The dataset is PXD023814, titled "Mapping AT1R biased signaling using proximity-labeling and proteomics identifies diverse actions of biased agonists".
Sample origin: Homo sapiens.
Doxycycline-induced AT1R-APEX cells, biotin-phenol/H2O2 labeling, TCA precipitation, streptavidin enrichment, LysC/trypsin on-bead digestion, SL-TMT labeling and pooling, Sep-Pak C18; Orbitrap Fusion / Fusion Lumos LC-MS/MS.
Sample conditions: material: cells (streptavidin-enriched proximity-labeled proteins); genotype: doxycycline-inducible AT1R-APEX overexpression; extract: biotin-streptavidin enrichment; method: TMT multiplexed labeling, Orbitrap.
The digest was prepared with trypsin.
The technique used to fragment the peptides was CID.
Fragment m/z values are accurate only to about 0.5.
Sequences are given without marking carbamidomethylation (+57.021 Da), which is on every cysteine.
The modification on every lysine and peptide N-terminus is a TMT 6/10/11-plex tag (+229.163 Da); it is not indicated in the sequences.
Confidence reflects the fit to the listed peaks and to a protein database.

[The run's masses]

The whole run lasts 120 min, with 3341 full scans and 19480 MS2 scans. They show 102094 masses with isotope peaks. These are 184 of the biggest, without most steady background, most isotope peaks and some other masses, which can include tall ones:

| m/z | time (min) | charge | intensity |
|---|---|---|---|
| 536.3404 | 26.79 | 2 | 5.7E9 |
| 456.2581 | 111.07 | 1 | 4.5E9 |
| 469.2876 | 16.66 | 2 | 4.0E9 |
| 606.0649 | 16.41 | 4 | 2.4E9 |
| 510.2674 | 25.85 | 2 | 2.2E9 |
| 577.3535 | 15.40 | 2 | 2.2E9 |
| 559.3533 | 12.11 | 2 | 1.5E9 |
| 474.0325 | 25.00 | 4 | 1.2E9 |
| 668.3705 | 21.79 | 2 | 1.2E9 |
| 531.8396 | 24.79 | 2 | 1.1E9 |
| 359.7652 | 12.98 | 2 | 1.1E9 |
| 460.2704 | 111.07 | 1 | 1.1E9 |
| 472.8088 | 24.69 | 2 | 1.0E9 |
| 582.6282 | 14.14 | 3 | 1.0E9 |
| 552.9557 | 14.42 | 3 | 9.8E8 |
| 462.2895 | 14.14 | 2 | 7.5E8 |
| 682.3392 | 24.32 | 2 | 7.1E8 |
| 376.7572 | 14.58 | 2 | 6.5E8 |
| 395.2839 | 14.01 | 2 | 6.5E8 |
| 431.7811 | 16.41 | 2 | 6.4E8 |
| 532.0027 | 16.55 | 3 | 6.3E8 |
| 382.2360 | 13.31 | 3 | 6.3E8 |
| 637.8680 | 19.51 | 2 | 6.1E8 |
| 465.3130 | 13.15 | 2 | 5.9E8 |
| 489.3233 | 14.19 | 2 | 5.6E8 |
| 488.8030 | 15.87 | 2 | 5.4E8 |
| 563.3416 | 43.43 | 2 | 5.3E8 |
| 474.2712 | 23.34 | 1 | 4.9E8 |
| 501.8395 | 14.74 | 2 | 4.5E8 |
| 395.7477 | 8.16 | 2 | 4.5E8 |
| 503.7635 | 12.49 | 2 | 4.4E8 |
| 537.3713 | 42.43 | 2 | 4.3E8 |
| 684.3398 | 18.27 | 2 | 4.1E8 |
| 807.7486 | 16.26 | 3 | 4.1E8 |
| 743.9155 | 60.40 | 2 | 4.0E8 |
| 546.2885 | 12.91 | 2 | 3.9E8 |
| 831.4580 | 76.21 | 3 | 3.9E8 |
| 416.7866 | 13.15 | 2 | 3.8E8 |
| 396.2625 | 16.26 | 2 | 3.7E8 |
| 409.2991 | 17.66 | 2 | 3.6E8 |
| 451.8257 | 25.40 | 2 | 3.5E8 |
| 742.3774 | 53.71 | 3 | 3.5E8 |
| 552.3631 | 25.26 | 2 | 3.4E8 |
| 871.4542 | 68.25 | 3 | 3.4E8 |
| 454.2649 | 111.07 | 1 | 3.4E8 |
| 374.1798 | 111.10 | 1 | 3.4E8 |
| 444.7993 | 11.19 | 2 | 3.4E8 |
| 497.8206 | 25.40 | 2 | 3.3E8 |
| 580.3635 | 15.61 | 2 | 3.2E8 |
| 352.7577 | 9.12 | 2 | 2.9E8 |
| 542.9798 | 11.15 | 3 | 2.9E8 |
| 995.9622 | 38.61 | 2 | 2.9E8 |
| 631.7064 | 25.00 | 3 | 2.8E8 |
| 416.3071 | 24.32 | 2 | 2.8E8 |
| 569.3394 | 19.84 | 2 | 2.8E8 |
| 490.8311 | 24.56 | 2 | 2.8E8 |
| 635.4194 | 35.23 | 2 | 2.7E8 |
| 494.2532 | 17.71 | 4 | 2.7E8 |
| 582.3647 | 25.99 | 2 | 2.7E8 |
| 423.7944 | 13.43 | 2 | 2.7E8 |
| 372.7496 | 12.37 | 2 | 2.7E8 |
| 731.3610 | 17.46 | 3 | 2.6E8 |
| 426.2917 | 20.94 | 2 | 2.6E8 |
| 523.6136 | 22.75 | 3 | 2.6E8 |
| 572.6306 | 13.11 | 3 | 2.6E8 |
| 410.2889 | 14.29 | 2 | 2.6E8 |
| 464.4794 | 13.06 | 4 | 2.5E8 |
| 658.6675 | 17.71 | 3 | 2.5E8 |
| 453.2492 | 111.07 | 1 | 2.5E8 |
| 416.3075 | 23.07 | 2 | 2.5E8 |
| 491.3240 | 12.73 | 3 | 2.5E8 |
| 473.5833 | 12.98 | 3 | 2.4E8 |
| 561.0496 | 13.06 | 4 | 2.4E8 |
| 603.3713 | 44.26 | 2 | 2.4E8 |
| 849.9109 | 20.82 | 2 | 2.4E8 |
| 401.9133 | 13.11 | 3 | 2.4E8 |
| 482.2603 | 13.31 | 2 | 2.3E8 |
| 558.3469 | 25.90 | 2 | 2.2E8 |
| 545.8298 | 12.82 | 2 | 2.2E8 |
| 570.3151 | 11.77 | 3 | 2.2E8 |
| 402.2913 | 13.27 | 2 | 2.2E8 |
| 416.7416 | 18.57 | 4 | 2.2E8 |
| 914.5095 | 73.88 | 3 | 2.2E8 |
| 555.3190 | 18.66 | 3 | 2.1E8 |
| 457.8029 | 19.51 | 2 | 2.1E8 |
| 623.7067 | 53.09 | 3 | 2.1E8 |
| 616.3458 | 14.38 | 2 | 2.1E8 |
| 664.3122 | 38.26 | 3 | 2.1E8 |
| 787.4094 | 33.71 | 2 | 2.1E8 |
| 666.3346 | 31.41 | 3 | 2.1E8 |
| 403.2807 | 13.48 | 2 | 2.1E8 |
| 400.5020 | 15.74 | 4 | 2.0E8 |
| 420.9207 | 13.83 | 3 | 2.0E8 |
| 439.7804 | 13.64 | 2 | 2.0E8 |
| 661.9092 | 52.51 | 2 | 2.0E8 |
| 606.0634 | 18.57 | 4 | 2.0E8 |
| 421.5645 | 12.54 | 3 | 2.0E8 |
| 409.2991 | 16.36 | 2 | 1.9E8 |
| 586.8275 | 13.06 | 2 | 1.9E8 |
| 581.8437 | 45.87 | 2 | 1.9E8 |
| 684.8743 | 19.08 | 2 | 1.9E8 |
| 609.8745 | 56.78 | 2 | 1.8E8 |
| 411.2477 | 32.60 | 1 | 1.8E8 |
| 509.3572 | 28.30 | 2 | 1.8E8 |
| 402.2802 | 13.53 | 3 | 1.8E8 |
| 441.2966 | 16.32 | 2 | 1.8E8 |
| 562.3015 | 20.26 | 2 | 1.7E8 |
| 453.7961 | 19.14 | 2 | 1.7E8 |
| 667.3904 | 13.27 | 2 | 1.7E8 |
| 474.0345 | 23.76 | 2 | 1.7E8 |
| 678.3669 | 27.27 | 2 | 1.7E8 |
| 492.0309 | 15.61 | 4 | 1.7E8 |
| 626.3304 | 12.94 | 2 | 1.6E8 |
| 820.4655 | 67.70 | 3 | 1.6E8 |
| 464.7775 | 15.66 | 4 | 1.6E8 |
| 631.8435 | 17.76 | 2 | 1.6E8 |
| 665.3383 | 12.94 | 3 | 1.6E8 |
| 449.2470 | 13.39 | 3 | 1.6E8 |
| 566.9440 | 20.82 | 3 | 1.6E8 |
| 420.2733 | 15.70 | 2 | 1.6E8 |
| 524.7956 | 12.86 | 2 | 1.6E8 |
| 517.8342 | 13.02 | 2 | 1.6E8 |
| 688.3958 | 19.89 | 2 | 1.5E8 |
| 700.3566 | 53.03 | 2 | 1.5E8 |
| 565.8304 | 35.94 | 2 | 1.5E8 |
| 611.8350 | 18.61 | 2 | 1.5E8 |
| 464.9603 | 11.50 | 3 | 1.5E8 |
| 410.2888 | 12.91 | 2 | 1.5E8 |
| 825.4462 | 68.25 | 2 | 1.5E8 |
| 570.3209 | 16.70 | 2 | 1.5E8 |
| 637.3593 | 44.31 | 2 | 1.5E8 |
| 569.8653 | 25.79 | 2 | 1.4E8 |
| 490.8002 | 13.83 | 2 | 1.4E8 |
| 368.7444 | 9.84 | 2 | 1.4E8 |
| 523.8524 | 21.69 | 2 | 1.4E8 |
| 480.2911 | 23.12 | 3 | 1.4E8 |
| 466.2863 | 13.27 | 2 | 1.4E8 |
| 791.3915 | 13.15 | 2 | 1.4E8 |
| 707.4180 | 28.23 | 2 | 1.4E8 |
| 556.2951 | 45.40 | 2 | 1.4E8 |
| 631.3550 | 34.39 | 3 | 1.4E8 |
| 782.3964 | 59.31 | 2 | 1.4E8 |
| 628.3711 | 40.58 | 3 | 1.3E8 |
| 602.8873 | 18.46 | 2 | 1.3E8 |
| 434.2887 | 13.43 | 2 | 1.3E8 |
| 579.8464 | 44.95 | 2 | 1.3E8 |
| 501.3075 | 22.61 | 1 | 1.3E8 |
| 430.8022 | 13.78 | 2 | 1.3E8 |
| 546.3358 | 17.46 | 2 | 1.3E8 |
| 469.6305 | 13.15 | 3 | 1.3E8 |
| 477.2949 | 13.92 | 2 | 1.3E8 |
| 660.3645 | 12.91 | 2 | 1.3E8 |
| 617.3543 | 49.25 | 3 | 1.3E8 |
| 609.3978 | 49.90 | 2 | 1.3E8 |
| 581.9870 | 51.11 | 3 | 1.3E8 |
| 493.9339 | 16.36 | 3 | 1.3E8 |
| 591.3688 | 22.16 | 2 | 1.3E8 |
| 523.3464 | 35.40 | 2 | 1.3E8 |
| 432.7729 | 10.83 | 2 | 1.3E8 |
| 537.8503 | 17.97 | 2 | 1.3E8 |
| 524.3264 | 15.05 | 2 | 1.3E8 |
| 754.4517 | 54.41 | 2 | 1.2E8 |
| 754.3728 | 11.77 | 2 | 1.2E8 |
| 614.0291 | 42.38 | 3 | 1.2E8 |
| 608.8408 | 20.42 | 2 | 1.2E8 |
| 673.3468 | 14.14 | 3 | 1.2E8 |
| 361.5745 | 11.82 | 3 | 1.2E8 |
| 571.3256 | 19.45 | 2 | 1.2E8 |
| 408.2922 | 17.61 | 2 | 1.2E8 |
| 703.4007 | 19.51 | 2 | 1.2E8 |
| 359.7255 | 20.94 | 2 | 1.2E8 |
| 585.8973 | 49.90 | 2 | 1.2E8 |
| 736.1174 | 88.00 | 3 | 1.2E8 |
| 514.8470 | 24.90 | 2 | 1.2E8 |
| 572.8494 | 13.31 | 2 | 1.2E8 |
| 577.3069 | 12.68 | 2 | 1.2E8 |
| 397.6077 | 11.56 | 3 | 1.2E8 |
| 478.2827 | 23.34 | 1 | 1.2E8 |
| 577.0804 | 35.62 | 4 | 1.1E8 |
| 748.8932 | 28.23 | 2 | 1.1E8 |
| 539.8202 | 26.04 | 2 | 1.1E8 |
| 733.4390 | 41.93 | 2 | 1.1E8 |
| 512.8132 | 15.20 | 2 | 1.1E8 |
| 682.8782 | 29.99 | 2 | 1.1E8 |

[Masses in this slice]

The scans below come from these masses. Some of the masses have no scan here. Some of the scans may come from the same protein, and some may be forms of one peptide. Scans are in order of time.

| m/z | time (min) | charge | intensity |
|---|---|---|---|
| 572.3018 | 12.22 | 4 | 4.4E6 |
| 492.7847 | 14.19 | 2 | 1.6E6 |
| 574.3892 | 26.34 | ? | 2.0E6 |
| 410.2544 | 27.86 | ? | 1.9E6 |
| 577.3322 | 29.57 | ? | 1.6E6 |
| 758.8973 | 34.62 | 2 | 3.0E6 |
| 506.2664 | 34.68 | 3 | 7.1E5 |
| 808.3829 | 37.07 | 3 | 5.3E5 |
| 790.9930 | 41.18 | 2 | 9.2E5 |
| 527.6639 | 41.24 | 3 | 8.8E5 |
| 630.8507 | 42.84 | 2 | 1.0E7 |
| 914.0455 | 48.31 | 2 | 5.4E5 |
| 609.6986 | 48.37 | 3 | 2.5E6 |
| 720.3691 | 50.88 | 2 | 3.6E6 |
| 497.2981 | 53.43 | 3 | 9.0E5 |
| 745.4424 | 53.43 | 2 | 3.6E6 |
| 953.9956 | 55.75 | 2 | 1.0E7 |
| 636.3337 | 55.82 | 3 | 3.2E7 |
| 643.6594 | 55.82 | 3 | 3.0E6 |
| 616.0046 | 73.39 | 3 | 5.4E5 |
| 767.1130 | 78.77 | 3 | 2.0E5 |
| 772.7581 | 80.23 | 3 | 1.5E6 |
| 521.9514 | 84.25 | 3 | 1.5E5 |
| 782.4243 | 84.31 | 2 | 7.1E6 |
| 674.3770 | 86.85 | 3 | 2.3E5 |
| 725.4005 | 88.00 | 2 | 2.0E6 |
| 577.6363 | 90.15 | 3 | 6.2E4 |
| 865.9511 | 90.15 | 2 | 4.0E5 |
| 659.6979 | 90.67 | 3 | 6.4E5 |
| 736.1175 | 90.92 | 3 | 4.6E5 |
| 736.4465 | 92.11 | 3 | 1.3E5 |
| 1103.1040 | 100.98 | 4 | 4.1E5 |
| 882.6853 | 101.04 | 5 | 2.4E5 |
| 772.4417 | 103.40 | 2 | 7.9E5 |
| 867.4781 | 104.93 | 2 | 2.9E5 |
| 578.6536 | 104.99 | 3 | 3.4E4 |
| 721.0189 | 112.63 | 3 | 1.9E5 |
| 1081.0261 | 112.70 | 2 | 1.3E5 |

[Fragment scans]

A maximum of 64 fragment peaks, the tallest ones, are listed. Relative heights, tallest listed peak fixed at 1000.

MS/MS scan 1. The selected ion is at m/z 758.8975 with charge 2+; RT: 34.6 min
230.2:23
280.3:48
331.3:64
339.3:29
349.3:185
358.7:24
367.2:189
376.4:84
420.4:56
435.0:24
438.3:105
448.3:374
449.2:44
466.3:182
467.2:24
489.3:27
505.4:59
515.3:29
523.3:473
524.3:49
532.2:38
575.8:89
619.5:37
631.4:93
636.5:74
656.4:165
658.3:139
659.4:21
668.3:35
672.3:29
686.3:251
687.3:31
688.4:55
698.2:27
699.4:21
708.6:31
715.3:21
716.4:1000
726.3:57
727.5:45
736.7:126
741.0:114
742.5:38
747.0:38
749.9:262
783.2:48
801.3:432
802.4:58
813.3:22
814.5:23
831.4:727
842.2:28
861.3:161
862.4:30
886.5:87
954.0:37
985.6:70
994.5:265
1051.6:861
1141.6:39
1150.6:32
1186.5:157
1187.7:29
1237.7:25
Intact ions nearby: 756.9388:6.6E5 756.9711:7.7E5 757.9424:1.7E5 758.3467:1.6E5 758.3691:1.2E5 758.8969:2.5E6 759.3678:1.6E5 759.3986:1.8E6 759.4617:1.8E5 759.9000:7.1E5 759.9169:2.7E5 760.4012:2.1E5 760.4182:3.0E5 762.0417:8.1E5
Ranked matches:
- TPLDTEVPMER 98%
Protein: Pyruvate carboxylase, mitochondrial (PC, P11498)
What each peak is: 523.3: b3-H2O, 749.9: prec-H2O²⁺, 656.4: b4, 861.3: y7, 1186.5: y10, 631.4: y5, 886.5: b6, 985.6: b7, 331.3: b1, 532.2: y4, 862.4: y7 iso1, 515.3: y4-NH3, 1187.7: y10 iso1

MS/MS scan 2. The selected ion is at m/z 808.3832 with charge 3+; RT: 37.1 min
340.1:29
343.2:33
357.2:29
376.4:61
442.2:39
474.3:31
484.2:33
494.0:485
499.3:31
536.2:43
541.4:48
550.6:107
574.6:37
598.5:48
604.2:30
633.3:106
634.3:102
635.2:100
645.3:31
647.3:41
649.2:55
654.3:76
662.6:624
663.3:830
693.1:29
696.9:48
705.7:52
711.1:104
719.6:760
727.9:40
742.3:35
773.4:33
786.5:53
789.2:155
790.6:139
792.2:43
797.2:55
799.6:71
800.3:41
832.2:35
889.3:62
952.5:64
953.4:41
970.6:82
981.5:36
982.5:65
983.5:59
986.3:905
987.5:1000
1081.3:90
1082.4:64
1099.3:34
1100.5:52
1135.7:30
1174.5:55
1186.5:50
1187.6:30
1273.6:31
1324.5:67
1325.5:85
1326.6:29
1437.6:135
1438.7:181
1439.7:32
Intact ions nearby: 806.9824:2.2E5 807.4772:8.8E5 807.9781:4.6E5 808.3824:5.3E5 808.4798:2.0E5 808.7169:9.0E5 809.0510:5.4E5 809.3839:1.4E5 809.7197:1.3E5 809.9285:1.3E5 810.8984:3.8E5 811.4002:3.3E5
Ranked matches:
- SGNSDVYENEIPGGQYTNLH 90%
Protein: Pyruvate carboxylase, mitochondrial (PC, P11498)
What each peak is: 986.3: y9, 719.6: b11²⁺, 662.6: b10²⁺, 494.0: y9²⁺, 789.2: b6, 1437.6: b11, 550.6: y10²⁺, 1081.3: b8, 1325.5: y12-NH3, 970.6: b16²⁺, 1324.5: b10, 1082.4: b8 iso1, 952.5: b7, 889.3: y8, 953.4: b7 iso1, 647.3: y5, 832.2: y7, 484.2: y4, 1326.6: y12-NH3 iso1

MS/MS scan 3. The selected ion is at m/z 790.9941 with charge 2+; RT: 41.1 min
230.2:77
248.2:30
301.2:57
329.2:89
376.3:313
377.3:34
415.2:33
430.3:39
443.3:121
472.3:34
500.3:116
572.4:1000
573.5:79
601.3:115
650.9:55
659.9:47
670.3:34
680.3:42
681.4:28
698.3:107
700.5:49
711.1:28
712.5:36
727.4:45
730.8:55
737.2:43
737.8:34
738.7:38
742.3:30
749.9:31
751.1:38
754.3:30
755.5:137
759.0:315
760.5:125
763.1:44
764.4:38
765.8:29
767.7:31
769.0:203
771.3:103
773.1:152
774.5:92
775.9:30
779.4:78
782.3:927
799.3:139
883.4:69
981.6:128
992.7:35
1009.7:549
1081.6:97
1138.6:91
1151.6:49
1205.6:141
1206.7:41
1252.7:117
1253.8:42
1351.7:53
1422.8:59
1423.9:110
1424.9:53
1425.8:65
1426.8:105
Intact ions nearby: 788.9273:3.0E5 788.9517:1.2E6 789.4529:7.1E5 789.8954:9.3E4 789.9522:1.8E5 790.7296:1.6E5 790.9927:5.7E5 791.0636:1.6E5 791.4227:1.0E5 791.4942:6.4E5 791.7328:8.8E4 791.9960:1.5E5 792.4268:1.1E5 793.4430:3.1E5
Ranked matches:
- VNGPTTPIPVK 99%
Protein: Pyruvate carboxylase, mitochondrial (PC, P11498)
What each peak is: 572.4: y3, 1009.7: b8, 376.3: y1, 1205.6: b10, 799.3: b6, 981.6: a8, 443.3: b2, 1252.7: y10, 500.3: b3, 698.3: b5, 771.3: a6, 1081.6: y8, 1138.6: y9, 329.2: b1, 573.5: y3 iso1, 883.4: y6, 301.2: a1, 1253.8: y10 iso1, 680.3: b5-H2O, 1206.7: b10 iso1, 764.4: y5-H2O, 472.3: a3, 377.3: y1 iso1, 415.2: a2

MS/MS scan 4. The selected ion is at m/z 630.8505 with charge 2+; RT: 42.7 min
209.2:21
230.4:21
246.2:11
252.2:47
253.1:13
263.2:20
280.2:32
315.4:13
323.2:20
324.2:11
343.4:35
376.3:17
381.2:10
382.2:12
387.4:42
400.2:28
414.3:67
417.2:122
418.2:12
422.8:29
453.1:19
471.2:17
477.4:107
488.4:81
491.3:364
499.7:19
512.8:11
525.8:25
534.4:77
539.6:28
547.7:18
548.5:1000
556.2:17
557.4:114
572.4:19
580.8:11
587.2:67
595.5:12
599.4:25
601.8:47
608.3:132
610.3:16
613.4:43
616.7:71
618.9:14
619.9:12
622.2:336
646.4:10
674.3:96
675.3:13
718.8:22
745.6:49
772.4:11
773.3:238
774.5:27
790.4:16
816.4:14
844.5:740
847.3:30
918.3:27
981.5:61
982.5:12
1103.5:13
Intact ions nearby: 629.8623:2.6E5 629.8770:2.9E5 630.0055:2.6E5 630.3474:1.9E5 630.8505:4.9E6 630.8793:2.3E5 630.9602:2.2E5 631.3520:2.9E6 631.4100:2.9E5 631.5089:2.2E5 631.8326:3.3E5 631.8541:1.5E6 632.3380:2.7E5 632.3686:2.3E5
Ranked matches:
- IAPYVAHNF 99%
Protein: Pyruvate carboxylase, mitochondrial (PC, P11498)
What each peak is: 548.5: b8²⁺, 844.5: b6, 491.3: b7²⁺, 622.2: prec-H2O²⁺, 773.3: b5, 417.2: y3, 674.3: b4, 488.4: y4, 414.3: b2, 587.2: y5, 981.5: b7, 343.4: b1, 280.2: y2, 847.3: y7, 400.2: y3-NH3, 918.3: y8, 774.5: b5 iso1, 675.3: b4 iso1, 982.5: b7 iso1, 418.2: y3 iso1

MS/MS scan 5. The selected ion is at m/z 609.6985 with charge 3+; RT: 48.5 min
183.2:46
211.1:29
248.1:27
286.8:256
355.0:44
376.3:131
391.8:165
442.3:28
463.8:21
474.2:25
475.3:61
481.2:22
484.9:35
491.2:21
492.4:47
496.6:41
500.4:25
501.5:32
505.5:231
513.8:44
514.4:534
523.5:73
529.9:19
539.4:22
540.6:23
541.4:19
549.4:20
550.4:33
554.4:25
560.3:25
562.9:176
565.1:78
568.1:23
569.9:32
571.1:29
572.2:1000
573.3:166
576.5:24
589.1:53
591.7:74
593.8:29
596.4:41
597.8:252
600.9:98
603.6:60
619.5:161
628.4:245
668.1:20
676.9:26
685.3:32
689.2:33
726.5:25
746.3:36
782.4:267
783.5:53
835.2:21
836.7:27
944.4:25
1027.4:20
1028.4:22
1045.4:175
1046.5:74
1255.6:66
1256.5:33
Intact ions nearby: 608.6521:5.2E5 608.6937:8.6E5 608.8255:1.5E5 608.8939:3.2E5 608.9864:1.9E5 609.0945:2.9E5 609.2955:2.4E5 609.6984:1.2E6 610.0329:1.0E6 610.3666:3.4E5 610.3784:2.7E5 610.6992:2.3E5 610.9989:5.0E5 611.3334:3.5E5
Against scan 3, the neutral mass is about 246.10 Da heavier. The peaks in common include that scan's y1 and y3. Moved by the same mass: scan 3's b2 to 689.2 (b4 here), b3 to 746.3 (b5 here), b5 to 944.4 (b7 here), b6 to 1045.4 (b8 here), b8 to 1255.6 (b10 here).
Ranked matches:
- VM[+15.9949]VNGPTTPIPVK 99%
Protein: Pyruvate carboxylase, mitochondrial (PC, P11498)
What each peak is: 572.2: y3, 514.4: b8-H2O²⁺, 782.4: y5, 286.8: y3²⁺, 628.4: b10²⁺, 562.9: b9-H2O²⁺, 1045.4: b8, 573.3: y3 iso1, 391.8: y5²⁺, 619.5: b10-H2O²⁺, 376.3: y1, 1046.5: b8 iso1, 1255.6: b10, 475.3: y2, 783.5: y5 iso1, 746.3: b5, 689.2: b4, 1256.5: b10 iso1, 569.9: y9²⁺, 685.3: y4, 442.3: y6²⁺, 554.4: y3-H2O, 944.4: b7, 726.5: b12²⁺

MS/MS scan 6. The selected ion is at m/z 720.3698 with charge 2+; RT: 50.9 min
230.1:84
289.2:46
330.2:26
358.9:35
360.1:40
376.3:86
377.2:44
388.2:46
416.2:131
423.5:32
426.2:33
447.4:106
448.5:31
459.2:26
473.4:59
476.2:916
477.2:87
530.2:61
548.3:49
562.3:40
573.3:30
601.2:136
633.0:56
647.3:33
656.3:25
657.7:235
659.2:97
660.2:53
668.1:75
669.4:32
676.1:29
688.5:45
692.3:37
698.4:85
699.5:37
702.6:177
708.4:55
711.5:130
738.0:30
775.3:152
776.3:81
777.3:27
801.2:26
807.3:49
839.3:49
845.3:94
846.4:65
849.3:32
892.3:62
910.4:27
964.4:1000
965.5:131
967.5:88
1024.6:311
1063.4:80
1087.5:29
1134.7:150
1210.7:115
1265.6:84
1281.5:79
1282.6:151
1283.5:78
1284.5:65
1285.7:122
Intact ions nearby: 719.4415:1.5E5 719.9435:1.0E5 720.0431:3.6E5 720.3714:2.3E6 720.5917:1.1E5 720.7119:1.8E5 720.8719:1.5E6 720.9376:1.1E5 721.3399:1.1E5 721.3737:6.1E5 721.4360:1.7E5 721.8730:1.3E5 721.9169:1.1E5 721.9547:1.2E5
Ranked matches:
- WGGATFDVAMR 99%
Protein: Pyruvate carboxylase, mitochondrial (PC, P11498)
What each peak is: 964.4: b7, 476.2: y4, 1024.6: y10, 702.6: b5, 1134.7: b9, 601.2: b4, 965.5: b7 iso1, 416.2: b1, 711.5: prec-H2O²⁺, 967.5: y9, 477.2: y4 iso1, 1265.6: b10, 1063.4: b8, 892.3: y8-H2O, 530.2: b3, 839.3: y7, 289.2: y2-NH3, 388.2: a1, 360.1: y3-NH3, 849.3: b6, 910.4: y8, 459.2: y4-NH3

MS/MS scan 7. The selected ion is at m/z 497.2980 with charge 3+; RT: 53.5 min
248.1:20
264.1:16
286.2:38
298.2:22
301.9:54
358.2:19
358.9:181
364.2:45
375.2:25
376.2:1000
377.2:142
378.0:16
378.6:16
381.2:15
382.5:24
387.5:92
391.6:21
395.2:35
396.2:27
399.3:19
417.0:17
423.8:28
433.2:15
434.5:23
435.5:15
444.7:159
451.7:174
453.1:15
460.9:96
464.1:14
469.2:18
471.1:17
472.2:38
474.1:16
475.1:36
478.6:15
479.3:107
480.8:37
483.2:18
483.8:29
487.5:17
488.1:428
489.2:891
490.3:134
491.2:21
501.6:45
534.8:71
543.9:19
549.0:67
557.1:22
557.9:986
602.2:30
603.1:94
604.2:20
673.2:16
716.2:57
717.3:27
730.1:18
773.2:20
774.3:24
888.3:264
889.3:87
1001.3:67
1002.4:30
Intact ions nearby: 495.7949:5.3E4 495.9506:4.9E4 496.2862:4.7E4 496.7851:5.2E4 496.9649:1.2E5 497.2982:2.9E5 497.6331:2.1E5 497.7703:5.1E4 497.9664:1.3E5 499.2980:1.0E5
Ranked matches:
- NQMLGDLIK 99%
Protein: Pyruvate carboxylase, mitochondrial (PC, P11498)
What each peak is: 376.2: y1, 557.9: b8²⁺, 489.2: y2, 888.3: b6, 358.9: b4²⁺ or y4²⁺, 444.7: b6²⁺ or y6²⁺, 377.2: y1 iso1, 490.3: y2 iso1, 603.1: b3, 387.5: y5²⁺ or b5²⁺, 889.3: b6 iso1, 1001.3: b7, 716.2: b4, 602.2: y3, 1002.4: b7 iso1, 774.3: y5, 604.2: b3 iso1

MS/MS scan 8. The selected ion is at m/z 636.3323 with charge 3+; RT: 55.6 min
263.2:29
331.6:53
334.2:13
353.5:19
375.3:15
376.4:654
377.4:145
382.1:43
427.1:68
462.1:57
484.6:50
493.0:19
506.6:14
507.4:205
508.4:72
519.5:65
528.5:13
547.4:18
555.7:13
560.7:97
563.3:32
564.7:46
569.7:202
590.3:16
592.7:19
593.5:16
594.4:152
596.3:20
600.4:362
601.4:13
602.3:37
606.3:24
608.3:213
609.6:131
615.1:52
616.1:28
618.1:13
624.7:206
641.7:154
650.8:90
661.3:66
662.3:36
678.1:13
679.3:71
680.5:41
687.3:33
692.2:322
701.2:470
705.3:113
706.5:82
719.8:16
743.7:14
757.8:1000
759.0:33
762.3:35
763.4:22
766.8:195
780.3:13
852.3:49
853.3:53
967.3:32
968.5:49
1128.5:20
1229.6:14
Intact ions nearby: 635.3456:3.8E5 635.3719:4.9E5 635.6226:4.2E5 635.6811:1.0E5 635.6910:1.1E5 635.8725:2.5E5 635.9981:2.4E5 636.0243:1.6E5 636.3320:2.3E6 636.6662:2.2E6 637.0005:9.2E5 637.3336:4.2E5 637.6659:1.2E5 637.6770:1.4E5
Ranked matches:
- GLYAAFDCTATMK 99%
Protein: Pyruvate carboxylase, mitochondrial (PC, P11498)
What each peak is: 757.8: b12-H2O²⁺, 376.4: y1, 701.2: b11²⁺, 692.2: b11-H2O²⁺, 608.3: y3, 507.4: y2, 766.8: b12²⁺, 641.7: b10-H2O²⁺ or b10-NH3²⁺, 377.4: y1 iso1, 705.3: b5, 650.8: b10²⁺, 508.4: y2 iso1, 679.3: y4, 661.3: y4-H2O, 852.3: b6, 762.3: y5-H2O, 687.3: b5-H2O, 967.3: b7, 563.3: b3

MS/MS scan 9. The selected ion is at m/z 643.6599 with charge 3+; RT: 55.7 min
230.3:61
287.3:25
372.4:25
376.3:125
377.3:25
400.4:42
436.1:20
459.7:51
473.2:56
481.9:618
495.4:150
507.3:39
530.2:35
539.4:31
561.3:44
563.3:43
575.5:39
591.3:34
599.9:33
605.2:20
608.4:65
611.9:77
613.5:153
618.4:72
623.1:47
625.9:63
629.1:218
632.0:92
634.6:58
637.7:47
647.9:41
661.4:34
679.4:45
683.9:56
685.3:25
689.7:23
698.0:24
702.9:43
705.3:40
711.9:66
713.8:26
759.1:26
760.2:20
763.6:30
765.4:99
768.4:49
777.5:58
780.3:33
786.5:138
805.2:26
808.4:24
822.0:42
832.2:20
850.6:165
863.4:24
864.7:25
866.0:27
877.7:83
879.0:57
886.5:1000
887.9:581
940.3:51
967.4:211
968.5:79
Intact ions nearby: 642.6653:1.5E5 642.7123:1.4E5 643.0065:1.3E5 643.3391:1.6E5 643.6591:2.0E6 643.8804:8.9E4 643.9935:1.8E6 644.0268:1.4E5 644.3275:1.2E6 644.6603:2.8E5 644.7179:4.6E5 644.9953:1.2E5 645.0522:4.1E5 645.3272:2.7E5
Ranked matches:
- GLYAAFDCTATMK, carrying a sodium ion in place of a proton (+21.982 Da) at an undetermined site 40%
- something else 60%
Protein: Pyruvate carboxylase, mitochondrial (PC, P11498), if the peptide is right
What each peak is: 495.4: b7²⁺, 376.3: y1, 765.4: y11²⁺, 608.4: y3, 683.9: y10²⁺, 679.4: y4, 563.3: b3, 822.0: y12²⁺, 400.4: b2, 705.3: b5, 507.3: y2, 780.3: y5, 539.4: y7²⁺, 287.3: b1, 372.4: a2, 377.3: y1 iso1

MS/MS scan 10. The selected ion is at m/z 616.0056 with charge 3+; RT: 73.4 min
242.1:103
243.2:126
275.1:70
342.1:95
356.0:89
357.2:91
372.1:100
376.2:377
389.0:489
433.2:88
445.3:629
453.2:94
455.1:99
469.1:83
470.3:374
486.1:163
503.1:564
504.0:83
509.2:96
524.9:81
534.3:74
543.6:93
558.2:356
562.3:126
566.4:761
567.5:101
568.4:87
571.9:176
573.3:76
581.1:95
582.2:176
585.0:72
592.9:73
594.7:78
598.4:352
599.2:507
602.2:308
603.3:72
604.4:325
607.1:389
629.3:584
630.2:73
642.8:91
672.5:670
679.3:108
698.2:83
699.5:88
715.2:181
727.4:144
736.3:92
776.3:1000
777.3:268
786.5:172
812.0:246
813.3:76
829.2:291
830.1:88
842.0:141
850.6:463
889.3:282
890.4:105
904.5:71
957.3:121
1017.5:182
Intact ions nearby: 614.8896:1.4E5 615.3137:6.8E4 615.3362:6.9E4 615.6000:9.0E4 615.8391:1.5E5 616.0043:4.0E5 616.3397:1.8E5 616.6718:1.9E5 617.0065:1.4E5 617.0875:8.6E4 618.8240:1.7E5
Ranked matches:
- TNIAFLQNVLNNQQ 99%
Protein: Pyruvate carboxylase, mitochondrial (PC, P11498)
What each peak is: 776.3: b5, 566.4: b8²⁺, 672.5: b10²⁺, 445.3: b6²⁺ or b2, 629.3: b4, 503.1: y4, 389.0: y3, 850.6: b13²⁺, 558.2: b3, 829.2: y7, 889.3: b6, 777.3: b5 iso1, 1017.5: b7, 715.2: y6, 786.5: b12²⁺, 957.3: y8, 890.4: b6 iso1, 509.2: b7²⁺, 830.1: y7 iso1, 504.0: y4 iso1, 698.2: y6-NH3, 630.2: b4 iso1, 275.1: y2

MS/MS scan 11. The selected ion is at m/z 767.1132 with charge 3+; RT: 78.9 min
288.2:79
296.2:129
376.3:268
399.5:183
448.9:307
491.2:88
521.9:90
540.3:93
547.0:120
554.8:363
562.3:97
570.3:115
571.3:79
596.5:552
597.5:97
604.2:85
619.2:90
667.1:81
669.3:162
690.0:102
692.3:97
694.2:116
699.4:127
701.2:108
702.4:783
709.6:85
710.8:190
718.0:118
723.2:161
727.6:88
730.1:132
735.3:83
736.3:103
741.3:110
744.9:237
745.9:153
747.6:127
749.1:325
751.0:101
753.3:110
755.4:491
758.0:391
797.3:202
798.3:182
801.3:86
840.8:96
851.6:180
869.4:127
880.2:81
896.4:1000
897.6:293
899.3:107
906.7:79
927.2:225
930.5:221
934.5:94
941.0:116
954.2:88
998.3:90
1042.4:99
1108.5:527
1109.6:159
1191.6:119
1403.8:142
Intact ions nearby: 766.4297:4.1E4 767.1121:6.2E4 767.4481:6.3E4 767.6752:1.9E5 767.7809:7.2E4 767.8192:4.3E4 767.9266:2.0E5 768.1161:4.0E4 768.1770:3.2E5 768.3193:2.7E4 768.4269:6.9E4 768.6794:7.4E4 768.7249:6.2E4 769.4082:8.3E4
Ranked matches:
- AIAIAAGVPVVPGTDAPITSLH 90%
Protein: Pyruvate carboxylase, mitochondrial (PC, P11498)
What each peak is: 896.4: b8, 702.4: y14²⁺, 596.5: b11²⁺, 1108.5: y11, 554.8: y11²⁺, 448.9: b8²⁺, 897.6: b8 iso1, 797.3: b7, 851.6: y18²⁺, 669.3: b5, 1109.6: y11 iso1, 1403.8: y14, 1191.6: b11, 570.3: y5, 934.5: y20-H2O²⁺, 954.2: y9, 604.2: y12²⁺, 667.1: y6

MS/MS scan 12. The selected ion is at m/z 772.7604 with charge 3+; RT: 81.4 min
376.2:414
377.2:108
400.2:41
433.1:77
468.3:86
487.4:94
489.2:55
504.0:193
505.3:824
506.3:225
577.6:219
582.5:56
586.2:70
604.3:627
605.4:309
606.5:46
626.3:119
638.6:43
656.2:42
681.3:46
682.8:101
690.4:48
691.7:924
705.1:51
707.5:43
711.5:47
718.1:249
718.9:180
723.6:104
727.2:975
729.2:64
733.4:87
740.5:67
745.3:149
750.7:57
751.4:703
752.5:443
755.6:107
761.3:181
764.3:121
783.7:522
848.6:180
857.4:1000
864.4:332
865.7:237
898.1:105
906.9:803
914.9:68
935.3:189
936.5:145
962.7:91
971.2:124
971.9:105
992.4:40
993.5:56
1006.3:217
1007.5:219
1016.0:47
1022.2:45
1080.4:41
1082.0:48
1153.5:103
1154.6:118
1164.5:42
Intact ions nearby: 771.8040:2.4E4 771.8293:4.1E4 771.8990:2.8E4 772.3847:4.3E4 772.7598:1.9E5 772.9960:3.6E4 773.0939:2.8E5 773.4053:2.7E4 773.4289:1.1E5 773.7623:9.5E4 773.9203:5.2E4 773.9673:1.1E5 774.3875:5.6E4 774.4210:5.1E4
Ranked matches:
- AYSEALAAFGNGALFVEK 99%
Protein: Pyruvate carboxylase, mitochondrial (PC, P11498)
What each peak is: 857.4: b15²⁺, 727.2: y12²⁺ or b13²⁺, 691.7: y11²⁺ or b12²⁺, 505.3: y2, 906.9: b16²⁺, 751.4: y4, 604.3: y3, 783.7: y13²⁺ or b14²⁺, 752.5: y4 iso1, 376.2: y1, 864.4: y5 or b6, 605.4: y3 iso1, 506.3: y2 iso1, 577.6: b9²⁺, 935.3: b7 or y6, 971.2: b17²⁺, 377.2: y1 iso1, 1153.5: b9, 733.4: y4-H2O or b5-H2O, 468.3: y6²⁺ or b7²⁺, 586.2: y3-H2O, 582.5: y9²⁺, 992.4: y7

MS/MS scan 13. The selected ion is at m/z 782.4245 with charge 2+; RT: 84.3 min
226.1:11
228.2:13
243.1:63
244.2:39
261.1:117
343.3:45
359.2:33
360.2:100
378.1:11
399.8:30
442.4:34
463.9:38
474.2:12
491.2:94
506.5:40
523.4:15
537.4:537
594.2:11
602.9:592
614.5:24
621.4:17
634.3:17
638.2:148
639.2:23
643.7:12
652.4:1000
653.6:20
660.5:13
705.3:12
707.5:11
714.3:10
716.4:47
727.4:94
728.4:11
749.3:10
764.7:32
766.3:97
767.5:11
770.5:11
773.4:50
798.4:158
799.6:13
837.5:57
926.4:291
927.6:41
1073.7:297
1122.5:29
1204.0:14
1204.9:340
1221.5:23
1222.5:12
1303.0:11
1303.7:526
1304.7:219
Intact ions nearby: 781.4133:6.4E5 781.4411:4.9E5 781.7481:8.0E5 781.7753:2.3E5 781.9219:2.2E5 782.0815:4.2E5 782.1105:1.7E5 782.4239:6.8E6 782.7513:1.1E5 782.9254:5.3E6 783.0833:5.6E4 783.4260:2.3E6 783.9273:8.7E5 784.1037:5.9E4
Ranked matches:
- IVGDLAQFMVQN 99%
Protein: Pyruvate carboxylase, mitochondrial (PC, P11498)
What each peak is: 1303.7: b10, 1204.9: b9, 1073.7: b8, 926.4: b7, 1304.7: b10 iso1, 798.4: b6, 638.2: y5, 261.1: y2, 360.2: y3, 766.3: y6, 727.4: b5, 491.2: y4, 243.1: y2-H2O, 837.5: y7, 773.4: prec-H2O²⁺, 927.6: b7 iso1, 442.4: b2, 1122.5: y10, 614.5: b4, 1221.5: y11, 639.2: y5 iso1, 799.6: b6 iso1, 1222.5: y11 iso1, 728.4: b5 iso1

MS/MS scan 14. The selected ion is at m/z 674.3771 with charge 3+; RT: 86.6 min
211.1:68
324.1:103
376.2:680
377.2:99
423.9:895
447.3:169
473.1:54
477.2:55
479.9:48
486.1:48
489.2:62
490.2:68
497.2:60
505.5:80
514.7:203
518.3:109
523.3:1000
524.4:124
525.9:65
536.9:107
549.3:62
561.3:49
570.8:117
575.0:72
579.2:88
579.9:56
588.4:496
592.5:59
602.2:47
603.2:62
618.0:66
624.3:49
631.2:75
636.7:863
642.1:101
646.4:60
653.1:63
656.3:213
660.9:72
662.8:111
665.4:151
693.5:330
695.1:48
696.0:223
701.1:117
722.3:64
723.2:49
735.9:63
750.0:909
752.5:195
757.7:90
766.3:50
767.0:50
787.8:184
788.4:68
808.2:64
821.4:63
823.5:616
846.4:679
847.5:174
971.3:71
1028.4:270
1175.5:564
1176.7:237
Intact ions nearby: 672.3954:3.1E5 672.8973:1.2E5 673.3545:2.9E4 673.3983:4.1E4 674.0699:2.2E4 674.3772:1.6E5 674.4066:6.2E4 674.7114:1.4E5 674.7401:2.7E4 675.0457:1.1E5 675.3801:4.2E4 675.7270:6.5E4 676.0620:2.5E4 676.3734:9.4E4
Ranked matches:
- EFSNTYGFPIIFK 99%
Protein: Pyruvate carboxylase, mitochondrial (PC, P11498)
What each peak is: 523.3: y2, 750.0: b11²⁺, 423.9: y5²⁺, 636.7: b9²⁺ or y3, 376.2: y1, 846.4: y5, 823.5: b12²⁺, 1175.5: b8, 588.4: b8²⁺, 693.5: b10²⁺, 1028.4: b7, 1176.7: b8 iso1, 514.7: b7²⁺, 847.5: y5 iso1, 524.4: y2 iso1, 377.2: y1 iso1, 579.2: b8-H2O²⁺, 971.3: b6, 525.9: y7²⁺, 808.2: b5, 497.2: y6²⁺, 477.2: b6-H2O²⁺, 486.1: b6²⁺

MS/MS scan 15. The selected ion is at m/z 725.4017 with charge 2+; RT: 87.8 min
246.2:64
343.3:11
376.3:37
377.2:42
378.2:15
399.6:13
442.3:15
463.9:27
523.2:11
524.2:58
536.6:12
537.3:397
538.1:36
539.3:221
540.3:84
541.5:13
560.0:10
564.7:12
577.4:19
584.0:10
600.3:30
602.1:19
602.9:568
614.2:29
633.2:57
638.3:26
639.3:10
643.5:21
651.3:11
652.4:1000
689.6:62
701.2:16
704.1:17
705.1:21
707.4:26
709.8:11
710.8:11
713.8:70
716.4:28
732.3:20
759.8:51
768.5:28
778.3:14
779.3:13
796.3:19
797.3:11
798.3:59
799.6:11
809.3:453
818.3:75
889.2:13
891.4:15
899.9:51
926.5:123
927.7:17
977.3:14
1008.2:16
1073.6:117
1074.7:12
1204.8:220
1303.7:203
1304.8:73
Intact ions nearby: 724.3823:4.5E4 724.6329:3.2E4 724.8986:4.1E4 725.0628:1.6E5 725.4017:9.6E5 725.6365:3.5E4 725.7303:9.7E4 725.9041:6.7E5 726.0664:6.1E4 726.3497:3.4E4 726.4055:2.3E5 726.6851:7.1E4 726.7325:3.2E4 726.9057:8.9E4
Compared with scan 13, this peptide measures about 114.05 Da lighter. The peaks in common include that scan's b4, b6, b7, b8, b9 and b10. Moved by the same mass: scan 13's y3 to 246.2 (y2 here), y4 to 377.2 (y3 here), y5 to 524.2 (y4 here), y6 to 652.4 (y5 here).
Ranked matches:
- IVGDLAQFMVQ 99%
Protein: Pyruvate carboxylase, mitochondrial (PC, P11498)
What each peak is: 652.4: y5, 1204.8: b9, 1303.7: b10, 926.5: b7, 1073.6: b8, 818.3: y7-H2O, 1304.8: b10 iso1, 246.2: y2, 798.3: b6, 524.2: y4, 377.2: y3, 614.2: b4, 716.4: prec-H2O²⁺, 927.7: b7 iso1, 378.2: y3 iso1, 1074.7: b8 iso1

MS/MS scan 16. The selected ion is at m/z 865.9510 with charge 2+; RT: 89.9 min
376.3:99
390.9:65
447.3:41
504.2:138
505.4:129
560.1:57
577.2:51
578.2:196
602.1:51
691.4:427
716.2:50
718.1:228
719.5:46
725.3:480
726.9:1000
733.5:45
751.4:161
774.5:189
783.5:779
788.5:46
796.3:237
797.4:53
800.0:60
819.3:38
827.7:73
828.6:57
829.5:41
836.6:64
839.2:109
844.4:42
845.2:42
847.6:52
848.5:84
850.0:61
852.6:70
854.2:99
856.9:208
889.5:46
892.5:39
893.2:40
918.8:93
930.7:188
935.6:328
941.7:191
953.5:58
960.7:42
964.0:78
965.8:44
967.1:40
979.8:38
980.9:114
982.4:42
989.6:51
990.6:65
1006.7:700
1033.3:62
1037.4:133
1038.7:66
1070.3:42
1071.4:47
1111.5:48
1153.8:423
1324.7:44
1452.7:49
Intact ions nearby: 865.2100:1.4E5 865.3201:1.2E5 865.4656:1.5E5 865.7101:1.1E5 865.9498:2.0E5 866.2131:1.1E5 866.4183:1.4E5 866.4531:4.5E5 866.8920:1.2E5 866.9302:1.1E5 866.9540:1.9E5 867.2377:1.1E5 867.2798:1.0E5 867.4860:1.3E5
Ranked matches:
- AYSEALAAFGNGALF 90%
Protein: Pyruvate carboxylase, mitochondrial (PC, P11498)
What each peak is: 1006.7: b8, 725.3: y7, 1153.8: b9, 935.6: b7, 796.3: y8, 856.9: prec-H2O²⁺, 578.2: y6, 751.4: b5, 504.2: y5-NH3, 836.6: a6, 797.4: y8 iso1, 1452.7: b13, 733.5: b5-H2O, 1324.7: b11

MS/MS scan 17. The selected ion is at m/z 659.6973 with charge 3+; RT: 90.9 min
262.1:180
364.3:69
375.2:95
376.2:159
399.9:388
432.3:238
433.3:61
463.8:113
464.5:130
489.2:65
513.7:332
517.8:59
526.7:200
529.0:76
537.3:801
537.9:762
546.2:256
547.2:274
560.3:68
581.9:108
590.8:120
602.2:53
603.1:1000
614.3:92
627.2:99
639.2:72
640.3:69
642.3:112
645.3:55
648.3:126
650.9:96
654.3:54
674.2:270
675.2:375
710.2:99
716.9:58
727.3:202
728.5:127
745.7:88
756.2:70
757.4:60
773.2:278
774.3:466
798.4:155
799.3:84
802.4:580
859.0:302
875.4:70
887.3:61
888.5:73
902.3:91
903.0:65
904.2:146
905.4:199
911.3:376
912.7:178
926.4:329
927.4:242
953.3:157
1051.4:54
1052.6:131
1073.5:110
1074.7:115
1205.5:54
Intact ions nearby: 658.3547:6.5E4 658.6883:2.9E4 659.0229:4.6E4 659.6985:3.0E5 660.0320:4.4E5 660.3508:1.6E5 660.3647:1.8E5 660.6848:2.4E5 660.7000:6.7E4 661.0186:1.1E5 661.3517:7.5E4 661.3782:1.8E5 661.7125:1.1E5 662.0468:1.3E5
Against scan 13, this peptide measures about 413.24 Da heavier. Recurring here: scan 13's b4, b5, b6, b7 and b8. Shifted by that mass: that scan's y2 to 674.2 (y6 here), y4 to 904.2 (y8 here), y5 to 1051.4 (y9 here).
Ranked matches:
- IVGDLAQFMVQNGLSR 99%
Protein: Pyruvate carboxylase, mitochondrial (PC, P11498)
What each peak is: 603.1: b9²⁺, 537.3: b8²⁺, 802.4: b13²⁺, 926.4: b7, 859.0: b14²⁺, 773.2: y7 or b12²⁺, 674.2: y6, 546.2: y5, 927.4: b7 iso1, 432.3: y4, 727.3: b5, 526.7: y9²⁺, 262.1: y2, 798.4: b6, 904.2: y8, 590.8: y10²⁺, 1073.5: b8, 375.2: y3, 614.3: b4, 902.3: b15²⁺, 799.3: b6 iso1, 756.2: y7-NH3, 433.3: y4 iso1, 887.3: y8-NH3, 1051.4: y9

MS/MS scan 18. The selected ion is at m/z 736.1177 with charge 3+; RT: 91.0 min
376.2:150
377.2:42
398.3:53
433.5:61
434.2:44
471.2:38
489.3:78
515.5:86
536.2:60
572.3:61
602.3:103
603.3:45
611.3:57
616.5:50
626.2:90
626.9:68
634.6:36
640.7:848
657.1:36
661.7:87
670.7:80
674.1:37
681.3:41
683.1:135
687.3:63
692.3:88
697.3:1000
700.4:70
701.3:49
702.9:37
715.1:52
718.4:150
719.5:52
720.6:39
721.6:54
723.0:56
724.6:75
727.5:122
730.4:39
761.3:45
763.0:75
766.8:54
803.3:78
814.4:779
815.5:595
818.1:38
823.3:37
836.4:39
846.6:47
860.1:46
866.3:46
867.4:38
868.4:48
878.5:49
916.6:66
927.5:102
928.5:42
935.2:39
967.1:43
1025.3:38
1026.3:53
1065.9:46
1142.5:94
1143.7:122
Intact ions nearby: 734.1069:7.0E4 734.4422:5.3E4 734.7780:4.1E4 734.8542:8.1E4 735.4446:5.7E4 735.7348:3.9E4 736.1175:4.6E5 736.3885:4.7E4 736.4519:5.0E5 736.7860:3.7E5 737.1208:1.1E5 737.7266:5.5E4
Ranked matches:
- GLAPVQAYLHIPDIIK 99%
Protein: Pyruvate carboxylase, mitochondrial (PC, P11498)
What each peak is: 697.3: b11²⁺, 640.7: b10²⁺ or y15³⁺, 814.4: y5, 376.2: y1, 602.3: y3, 927.5: y6, 1142.5: b9, 661.7: y9-H2O²⁺, 515.5: b8²⁺, 670.7: y9²⁺, 489.3: y2, 700.4: y4-NH3, 868.4: y13²⁺, 603.3: y3 iso1, 377.2: y1 iso1, 928.5: y6 iso1

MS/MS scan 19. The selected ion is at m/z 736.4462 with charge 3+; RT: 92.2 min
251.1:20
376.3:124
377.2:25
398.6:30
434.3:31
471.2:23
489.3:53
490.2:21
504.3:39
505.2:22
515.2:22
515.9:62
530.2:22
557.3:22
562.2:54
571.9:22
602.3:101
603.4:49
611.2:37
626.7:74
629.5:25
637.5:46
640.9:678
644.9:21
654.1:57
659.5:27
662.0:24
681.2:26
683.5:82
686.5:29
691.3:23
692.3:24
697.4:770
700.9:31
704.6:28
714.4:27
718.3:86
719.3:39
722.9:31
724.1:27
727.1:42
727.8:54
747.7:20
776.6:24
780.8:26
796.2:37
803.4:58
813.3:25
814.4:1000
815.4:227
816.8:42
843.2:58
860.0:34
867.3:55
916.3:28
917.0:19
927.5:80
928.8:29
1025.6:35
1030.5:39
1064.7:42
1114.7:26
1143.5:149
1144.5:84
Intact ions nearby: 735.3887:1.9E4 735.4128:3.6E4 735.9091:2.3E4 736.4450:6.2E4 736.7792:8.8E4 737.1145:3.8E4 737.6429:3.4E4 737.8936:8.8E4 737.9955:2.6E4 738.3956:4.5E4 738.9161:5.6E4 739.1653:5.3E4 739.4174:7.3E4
Against scan 18, the neutral mass is about 0.99 Da heavier. The peaks in common include scan 18's b11²⁺, y1, y2, y3, y5 and y6.
Ranked matches:
- GLAPVQ[+0.9840]AYLHIPDIIK 90%
Protein: Pyruvate carboxylase, mitochondrial (PC, P11498)
What each peak is: 814.4: y5, 697.4: b11²⁺, 640.9: b10²⁺, 815.4: y5 iso1, 1143.5: b9, 376.3: y1, 602.3: y3, 1144.5: b9 iso1, 927.5: y6, 803.4: b13²⁺, 867.3: b7, 489.3: y2, 603.4: y3 iso1, 1064.7: y7, 1030.5: b8, 377.2: y1 iso1, 490.2: y2 iso1

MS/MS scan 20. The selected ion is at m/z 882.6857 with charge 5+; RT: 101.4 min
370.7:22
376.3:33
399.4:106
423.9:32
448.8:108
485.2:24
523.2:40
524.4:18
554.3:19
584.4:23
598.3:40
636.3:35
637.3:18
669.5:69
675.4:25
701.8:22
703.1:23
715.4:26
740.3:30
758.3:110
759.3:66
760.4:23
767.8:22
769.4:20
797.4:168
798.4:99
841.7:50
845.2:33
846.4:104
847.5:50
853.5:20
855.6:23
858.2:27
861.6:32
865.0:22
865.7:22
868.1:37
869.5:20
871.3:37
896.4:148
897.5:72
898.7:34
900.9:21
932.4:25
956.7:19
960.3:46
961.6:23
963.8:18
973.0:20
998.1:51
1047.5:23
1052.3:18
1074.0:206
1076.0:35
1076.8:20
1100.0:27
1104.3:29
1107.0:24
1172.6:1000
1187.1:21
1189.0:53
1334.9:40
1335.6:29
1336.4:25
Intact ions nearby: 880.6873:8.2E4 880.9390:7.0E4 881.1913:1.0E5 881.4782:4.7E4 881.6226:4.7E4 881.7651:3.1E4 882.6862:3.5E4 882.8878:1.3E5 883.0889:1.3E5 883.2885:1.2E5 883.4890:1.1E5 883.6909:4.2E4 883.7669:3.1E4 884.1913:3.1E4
Compared with scan 11, this peptide measures about 2110.07 Da heavier. Recurring here: that scan's b7, b8 and b8²⁺.
Ranked matches:
- AIAIAAGVPVVPGTDAPITSLHEAHEFSNTYGFPIIFK 90%
Protein: Pyruvate carboxylase, mitochondrial (PC, P11498)
What each peak is: 1074.0: y27³⁺, 797.4: b7, 896.4: b8, 758.3: y11²⁺, 448.8: b8²⁺, 846.4: y5, 798.4: b7 iso1, 897.5: b8 iso1, 847.5: y5 iso1, 523.2: y2, 598.3: b4, 636.3: y3, 376.3: y1, 740.3: b6, 485.2: b3, 769.4: a7, 637.3: y3 iso1, 524.4: y2 iso1

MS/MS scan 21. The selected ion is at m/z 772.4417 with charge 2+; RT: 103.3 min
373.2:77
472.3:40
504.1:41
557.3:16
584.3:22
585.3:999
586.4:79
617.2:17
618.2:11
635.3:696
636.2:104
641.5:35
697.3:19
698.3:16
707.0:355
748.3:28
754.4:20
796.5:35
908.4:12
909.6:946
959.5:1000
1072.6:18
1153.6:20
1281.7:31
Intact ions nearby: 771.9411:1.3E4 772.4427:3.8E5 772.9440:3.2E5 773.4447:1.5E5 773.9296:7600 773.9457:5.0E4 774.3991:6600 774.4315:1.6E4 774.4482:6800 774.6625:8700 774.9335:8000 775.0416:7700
Ranked matches:
- ELIPNIPFQML 99%
Protein: Pyruvate carboxylase, mitochondrial (PC, P11498)
What each peak is: 959.5: y8, 585.3: b3, 909.6: b6, 635.3: y5, 636.2: y5 iso1, 586.4: b3 iso1, 373.2: y3-H2O, 472.3: b2, 796.5: b5, 1281.7: b9, 748.3: y6, 1153.6: b8, 1072.6: y9, 557.3: a3

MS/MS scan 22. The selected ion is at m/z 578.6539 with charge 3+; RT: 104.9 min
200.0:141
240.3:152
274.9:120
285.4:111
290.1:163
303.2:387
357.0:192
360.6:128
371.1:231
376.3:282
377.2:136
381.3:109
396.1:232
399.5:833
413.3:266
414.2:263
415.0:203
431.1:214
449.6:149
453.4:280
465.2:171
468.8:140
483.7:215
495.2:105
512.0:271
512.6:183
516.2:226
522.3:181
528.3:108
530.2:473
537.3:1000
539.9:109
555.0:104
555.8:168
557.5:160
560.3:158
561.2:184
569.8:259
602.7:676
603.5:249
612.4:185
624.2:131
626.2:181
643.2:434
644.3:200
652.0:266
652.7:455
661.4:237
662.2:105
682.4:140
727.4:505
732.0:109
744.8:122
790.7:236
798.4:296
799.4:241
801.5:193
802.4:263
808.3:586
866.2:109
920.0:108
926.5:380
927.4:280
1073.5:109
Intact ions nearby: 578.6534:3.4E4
Relative to scan 13, the neutral mass is about 170.11 Da heavier. Shared peaks include that scan's b5, b6, b7 and b8. Moved by the same mass: scan 13's y2 to 431.1 (y4 here), y3 to 530.2 (y5 here), y4 to 661.4 (y6 here), y5 to 808.3 (y7 here).
Ranked matches:
- IVGDLAQFMVQNGL 98%
Protein: Pyruvate carboxylase, mitochondrial (PC, P11498)
What each peak is: 537.3: b8²⁺, 602.7: b9²⁺, 808.3: y7, 727.4: b5, 530.2: y5, 652.7: b10²⁺, 643.2: y6-H2O or b10-H2O²⁺, 303.2: y3, 926.5: b7, 798.4: b6, 927.4: b7 iso1, 661.4: y6, 431.1: y4, 1073.5: b8

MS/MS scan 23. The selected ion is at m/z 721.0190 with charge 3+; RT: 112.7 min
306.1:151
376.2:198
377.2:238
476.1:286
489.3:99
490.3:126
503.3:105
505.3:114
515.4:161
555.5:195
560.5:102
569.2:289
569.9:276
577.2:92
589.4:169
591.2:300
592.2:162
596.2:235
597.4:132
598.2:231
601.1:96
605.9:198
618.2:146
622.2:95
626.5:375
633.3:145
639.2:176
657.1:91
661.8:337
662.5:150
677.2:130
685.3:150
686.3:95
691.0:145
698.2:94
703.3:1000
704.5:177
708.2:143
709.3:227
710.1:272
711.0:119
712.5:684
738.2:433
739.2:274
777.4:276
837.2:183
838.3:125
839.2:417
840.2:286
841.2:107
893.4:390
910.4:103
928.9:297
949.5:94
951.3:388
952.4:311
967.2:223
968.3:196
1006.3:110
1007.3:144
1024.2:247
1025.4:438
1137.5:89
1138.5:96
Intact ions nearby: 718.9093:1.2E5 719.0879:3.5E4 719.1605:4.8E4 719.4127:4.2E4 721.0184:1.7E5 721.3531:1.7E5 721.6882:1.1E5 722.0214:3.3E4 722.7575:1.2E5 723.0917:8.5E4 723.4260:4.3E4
Against scan 6, this peptide measures about 721.31 Da heavier. The peaks in common include that scan's y4, y7, y8 and y9. Moved by the same mass: that scan's b1 to 1137.5 (b7 here).
Ranked matches:
- LFSMENWGGATFDVAMR 99%
Protein: Pyruvate carboxylase, mitochondrial (PC, P11498)
What each peak is: 703.3: b11-H2O²⁺, 712.5: b11²⁺, 738.2: y6, 839.2: y7, 893.4: b14²⁺, 951.3: b6, 626.5: b9²⁺, 661.8: b10²⁺, 591.2: y5, 476.1: y4, 840.2: y7 iso1, 377.2: y3, 598.2: b8²⁺, 967.2: y9, 605.9: y11²⁺, 837.2: b5, 306.1: y2, 1007.3: y10-NH3, 708.2: b4, 490.3: b2, 838.3: b5 iso1, 910.4: y8, 577.2: b3, 1137.5: b7

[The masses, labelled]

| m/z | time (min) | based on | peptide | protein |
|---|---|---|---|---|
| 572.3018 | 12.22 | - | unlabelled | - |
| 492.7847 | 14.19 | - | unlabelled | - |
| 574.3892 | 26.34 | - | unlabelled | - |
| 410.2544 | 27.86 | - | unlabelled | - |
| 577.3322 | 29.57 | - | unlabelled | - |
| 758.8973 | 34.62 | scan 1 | TPLDTEVPMER | PC |
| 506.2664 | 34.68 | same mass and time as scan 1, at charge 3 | TPLDTEVPMER | PC |
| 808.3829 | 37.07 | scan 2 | SGNSDVYENEIPGGQYTNLH | PC |
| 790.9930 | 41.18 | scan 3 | VNGPTTPIPVK | PC |
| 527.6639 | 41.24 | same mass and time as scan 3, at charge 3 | VNGPTTPIPVK | PC |
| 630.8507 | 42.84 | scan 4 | IAPYVAHNF | PC |
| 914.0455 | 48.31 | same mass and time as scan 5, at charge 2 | VM[+15.9949]VNGPTTPIPVK | PC |
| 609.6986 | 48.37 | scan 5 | VM[+15.9949]VNGPTTPIPVK | PC |
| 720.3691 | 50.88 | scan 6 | WGGATFDVAMR | PC |
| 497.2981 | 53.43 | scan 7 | NQMLGDLIK | PC |
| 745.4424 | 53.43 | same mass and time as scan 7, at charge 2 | NQMLGDLIK | PC |
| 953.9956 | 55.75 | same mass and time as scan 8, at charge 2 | GLYAAFDCTATMK | PC |
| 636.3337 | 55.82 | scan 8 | GLYAAFDCTATMK | PC |
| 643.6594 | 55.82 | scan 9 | GLYAAFDCTATMK plus a sodium ion in place of a proton (+21.982 Da), site not determined (only a guess) | PC, if the peptide is right |
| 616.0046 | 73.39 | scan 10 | TNIAFLQNVLNNQQ | PC |
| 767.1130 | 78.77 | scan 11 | AIAIAAGVPVVPGTDAPITSLH | PC |
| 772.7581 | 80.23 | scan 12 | AYSEALAAFGNGALFVEK | PC |
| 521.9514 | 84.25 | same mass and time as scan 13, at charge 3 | IVGDLAQFMVQN | PC |
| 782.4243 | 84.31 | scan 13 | IVGDLAQFMVQN | PC |
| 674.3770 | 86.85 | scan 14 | EFSNTYGFPIIFK | PC |
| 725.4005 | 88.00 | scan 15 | IVGDLAQFMVQ | PC |
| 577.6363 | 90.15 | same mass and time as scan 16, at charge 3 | AYSEALAAFGNGALF | PC |
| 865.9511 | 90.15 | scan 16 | AYSEALAAFGNGALF | PC |
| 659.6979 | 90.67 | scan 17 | IVGDLAQFMVQNGLSR | PC |
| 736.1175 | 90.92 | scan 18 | GLAPVQAYLHIPDIIK | PC |
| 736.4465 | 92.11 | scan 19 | GLAPVQ[+0.9840]AYLHIPDIIK | PC |
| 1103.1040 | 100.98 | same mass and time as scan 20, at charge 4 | AIAIAAGVPVVPGTDAPITSLHEAHEFSNTYGFPIIFK | PC |
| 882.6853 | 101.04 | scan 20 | AIAIAAGVPVVPGTDAPITSLHEAHEFSNTYGFPIIFK | PC |
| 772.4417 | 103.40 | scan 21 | ELIPNIPFQML | PC |
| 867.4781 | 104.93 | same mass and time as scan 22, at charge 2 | IVGDLAQFMVQNGL | PC |
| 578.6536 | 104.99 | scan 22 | IVGDLAQFMVQNGL | PC |
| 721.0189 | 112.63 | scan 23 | LFSMENWGGATFDVAMR | PC |
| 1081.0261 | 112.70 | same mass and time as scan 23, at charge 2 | LFSMENWGGATFDVAMR | PC |

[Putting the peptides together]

- Scans 1, 2, 3, 4, 5, 6, 7, 8, 10, 11, 12, 13, 14, 15, 16, 17, 18, 19, 20, 21, 22 and 23: 21 peptides of Pyruvate carboxylase, mitochondrial (PC, P11498). These scans cover residues 89-104, 157-194, 220-237, 457-470, 507-519, 590-598, 601-617, 632-642, 820-830, 843-875, 898-906 and 913-928 of its 1178 residues. Scan 9 may belong here too.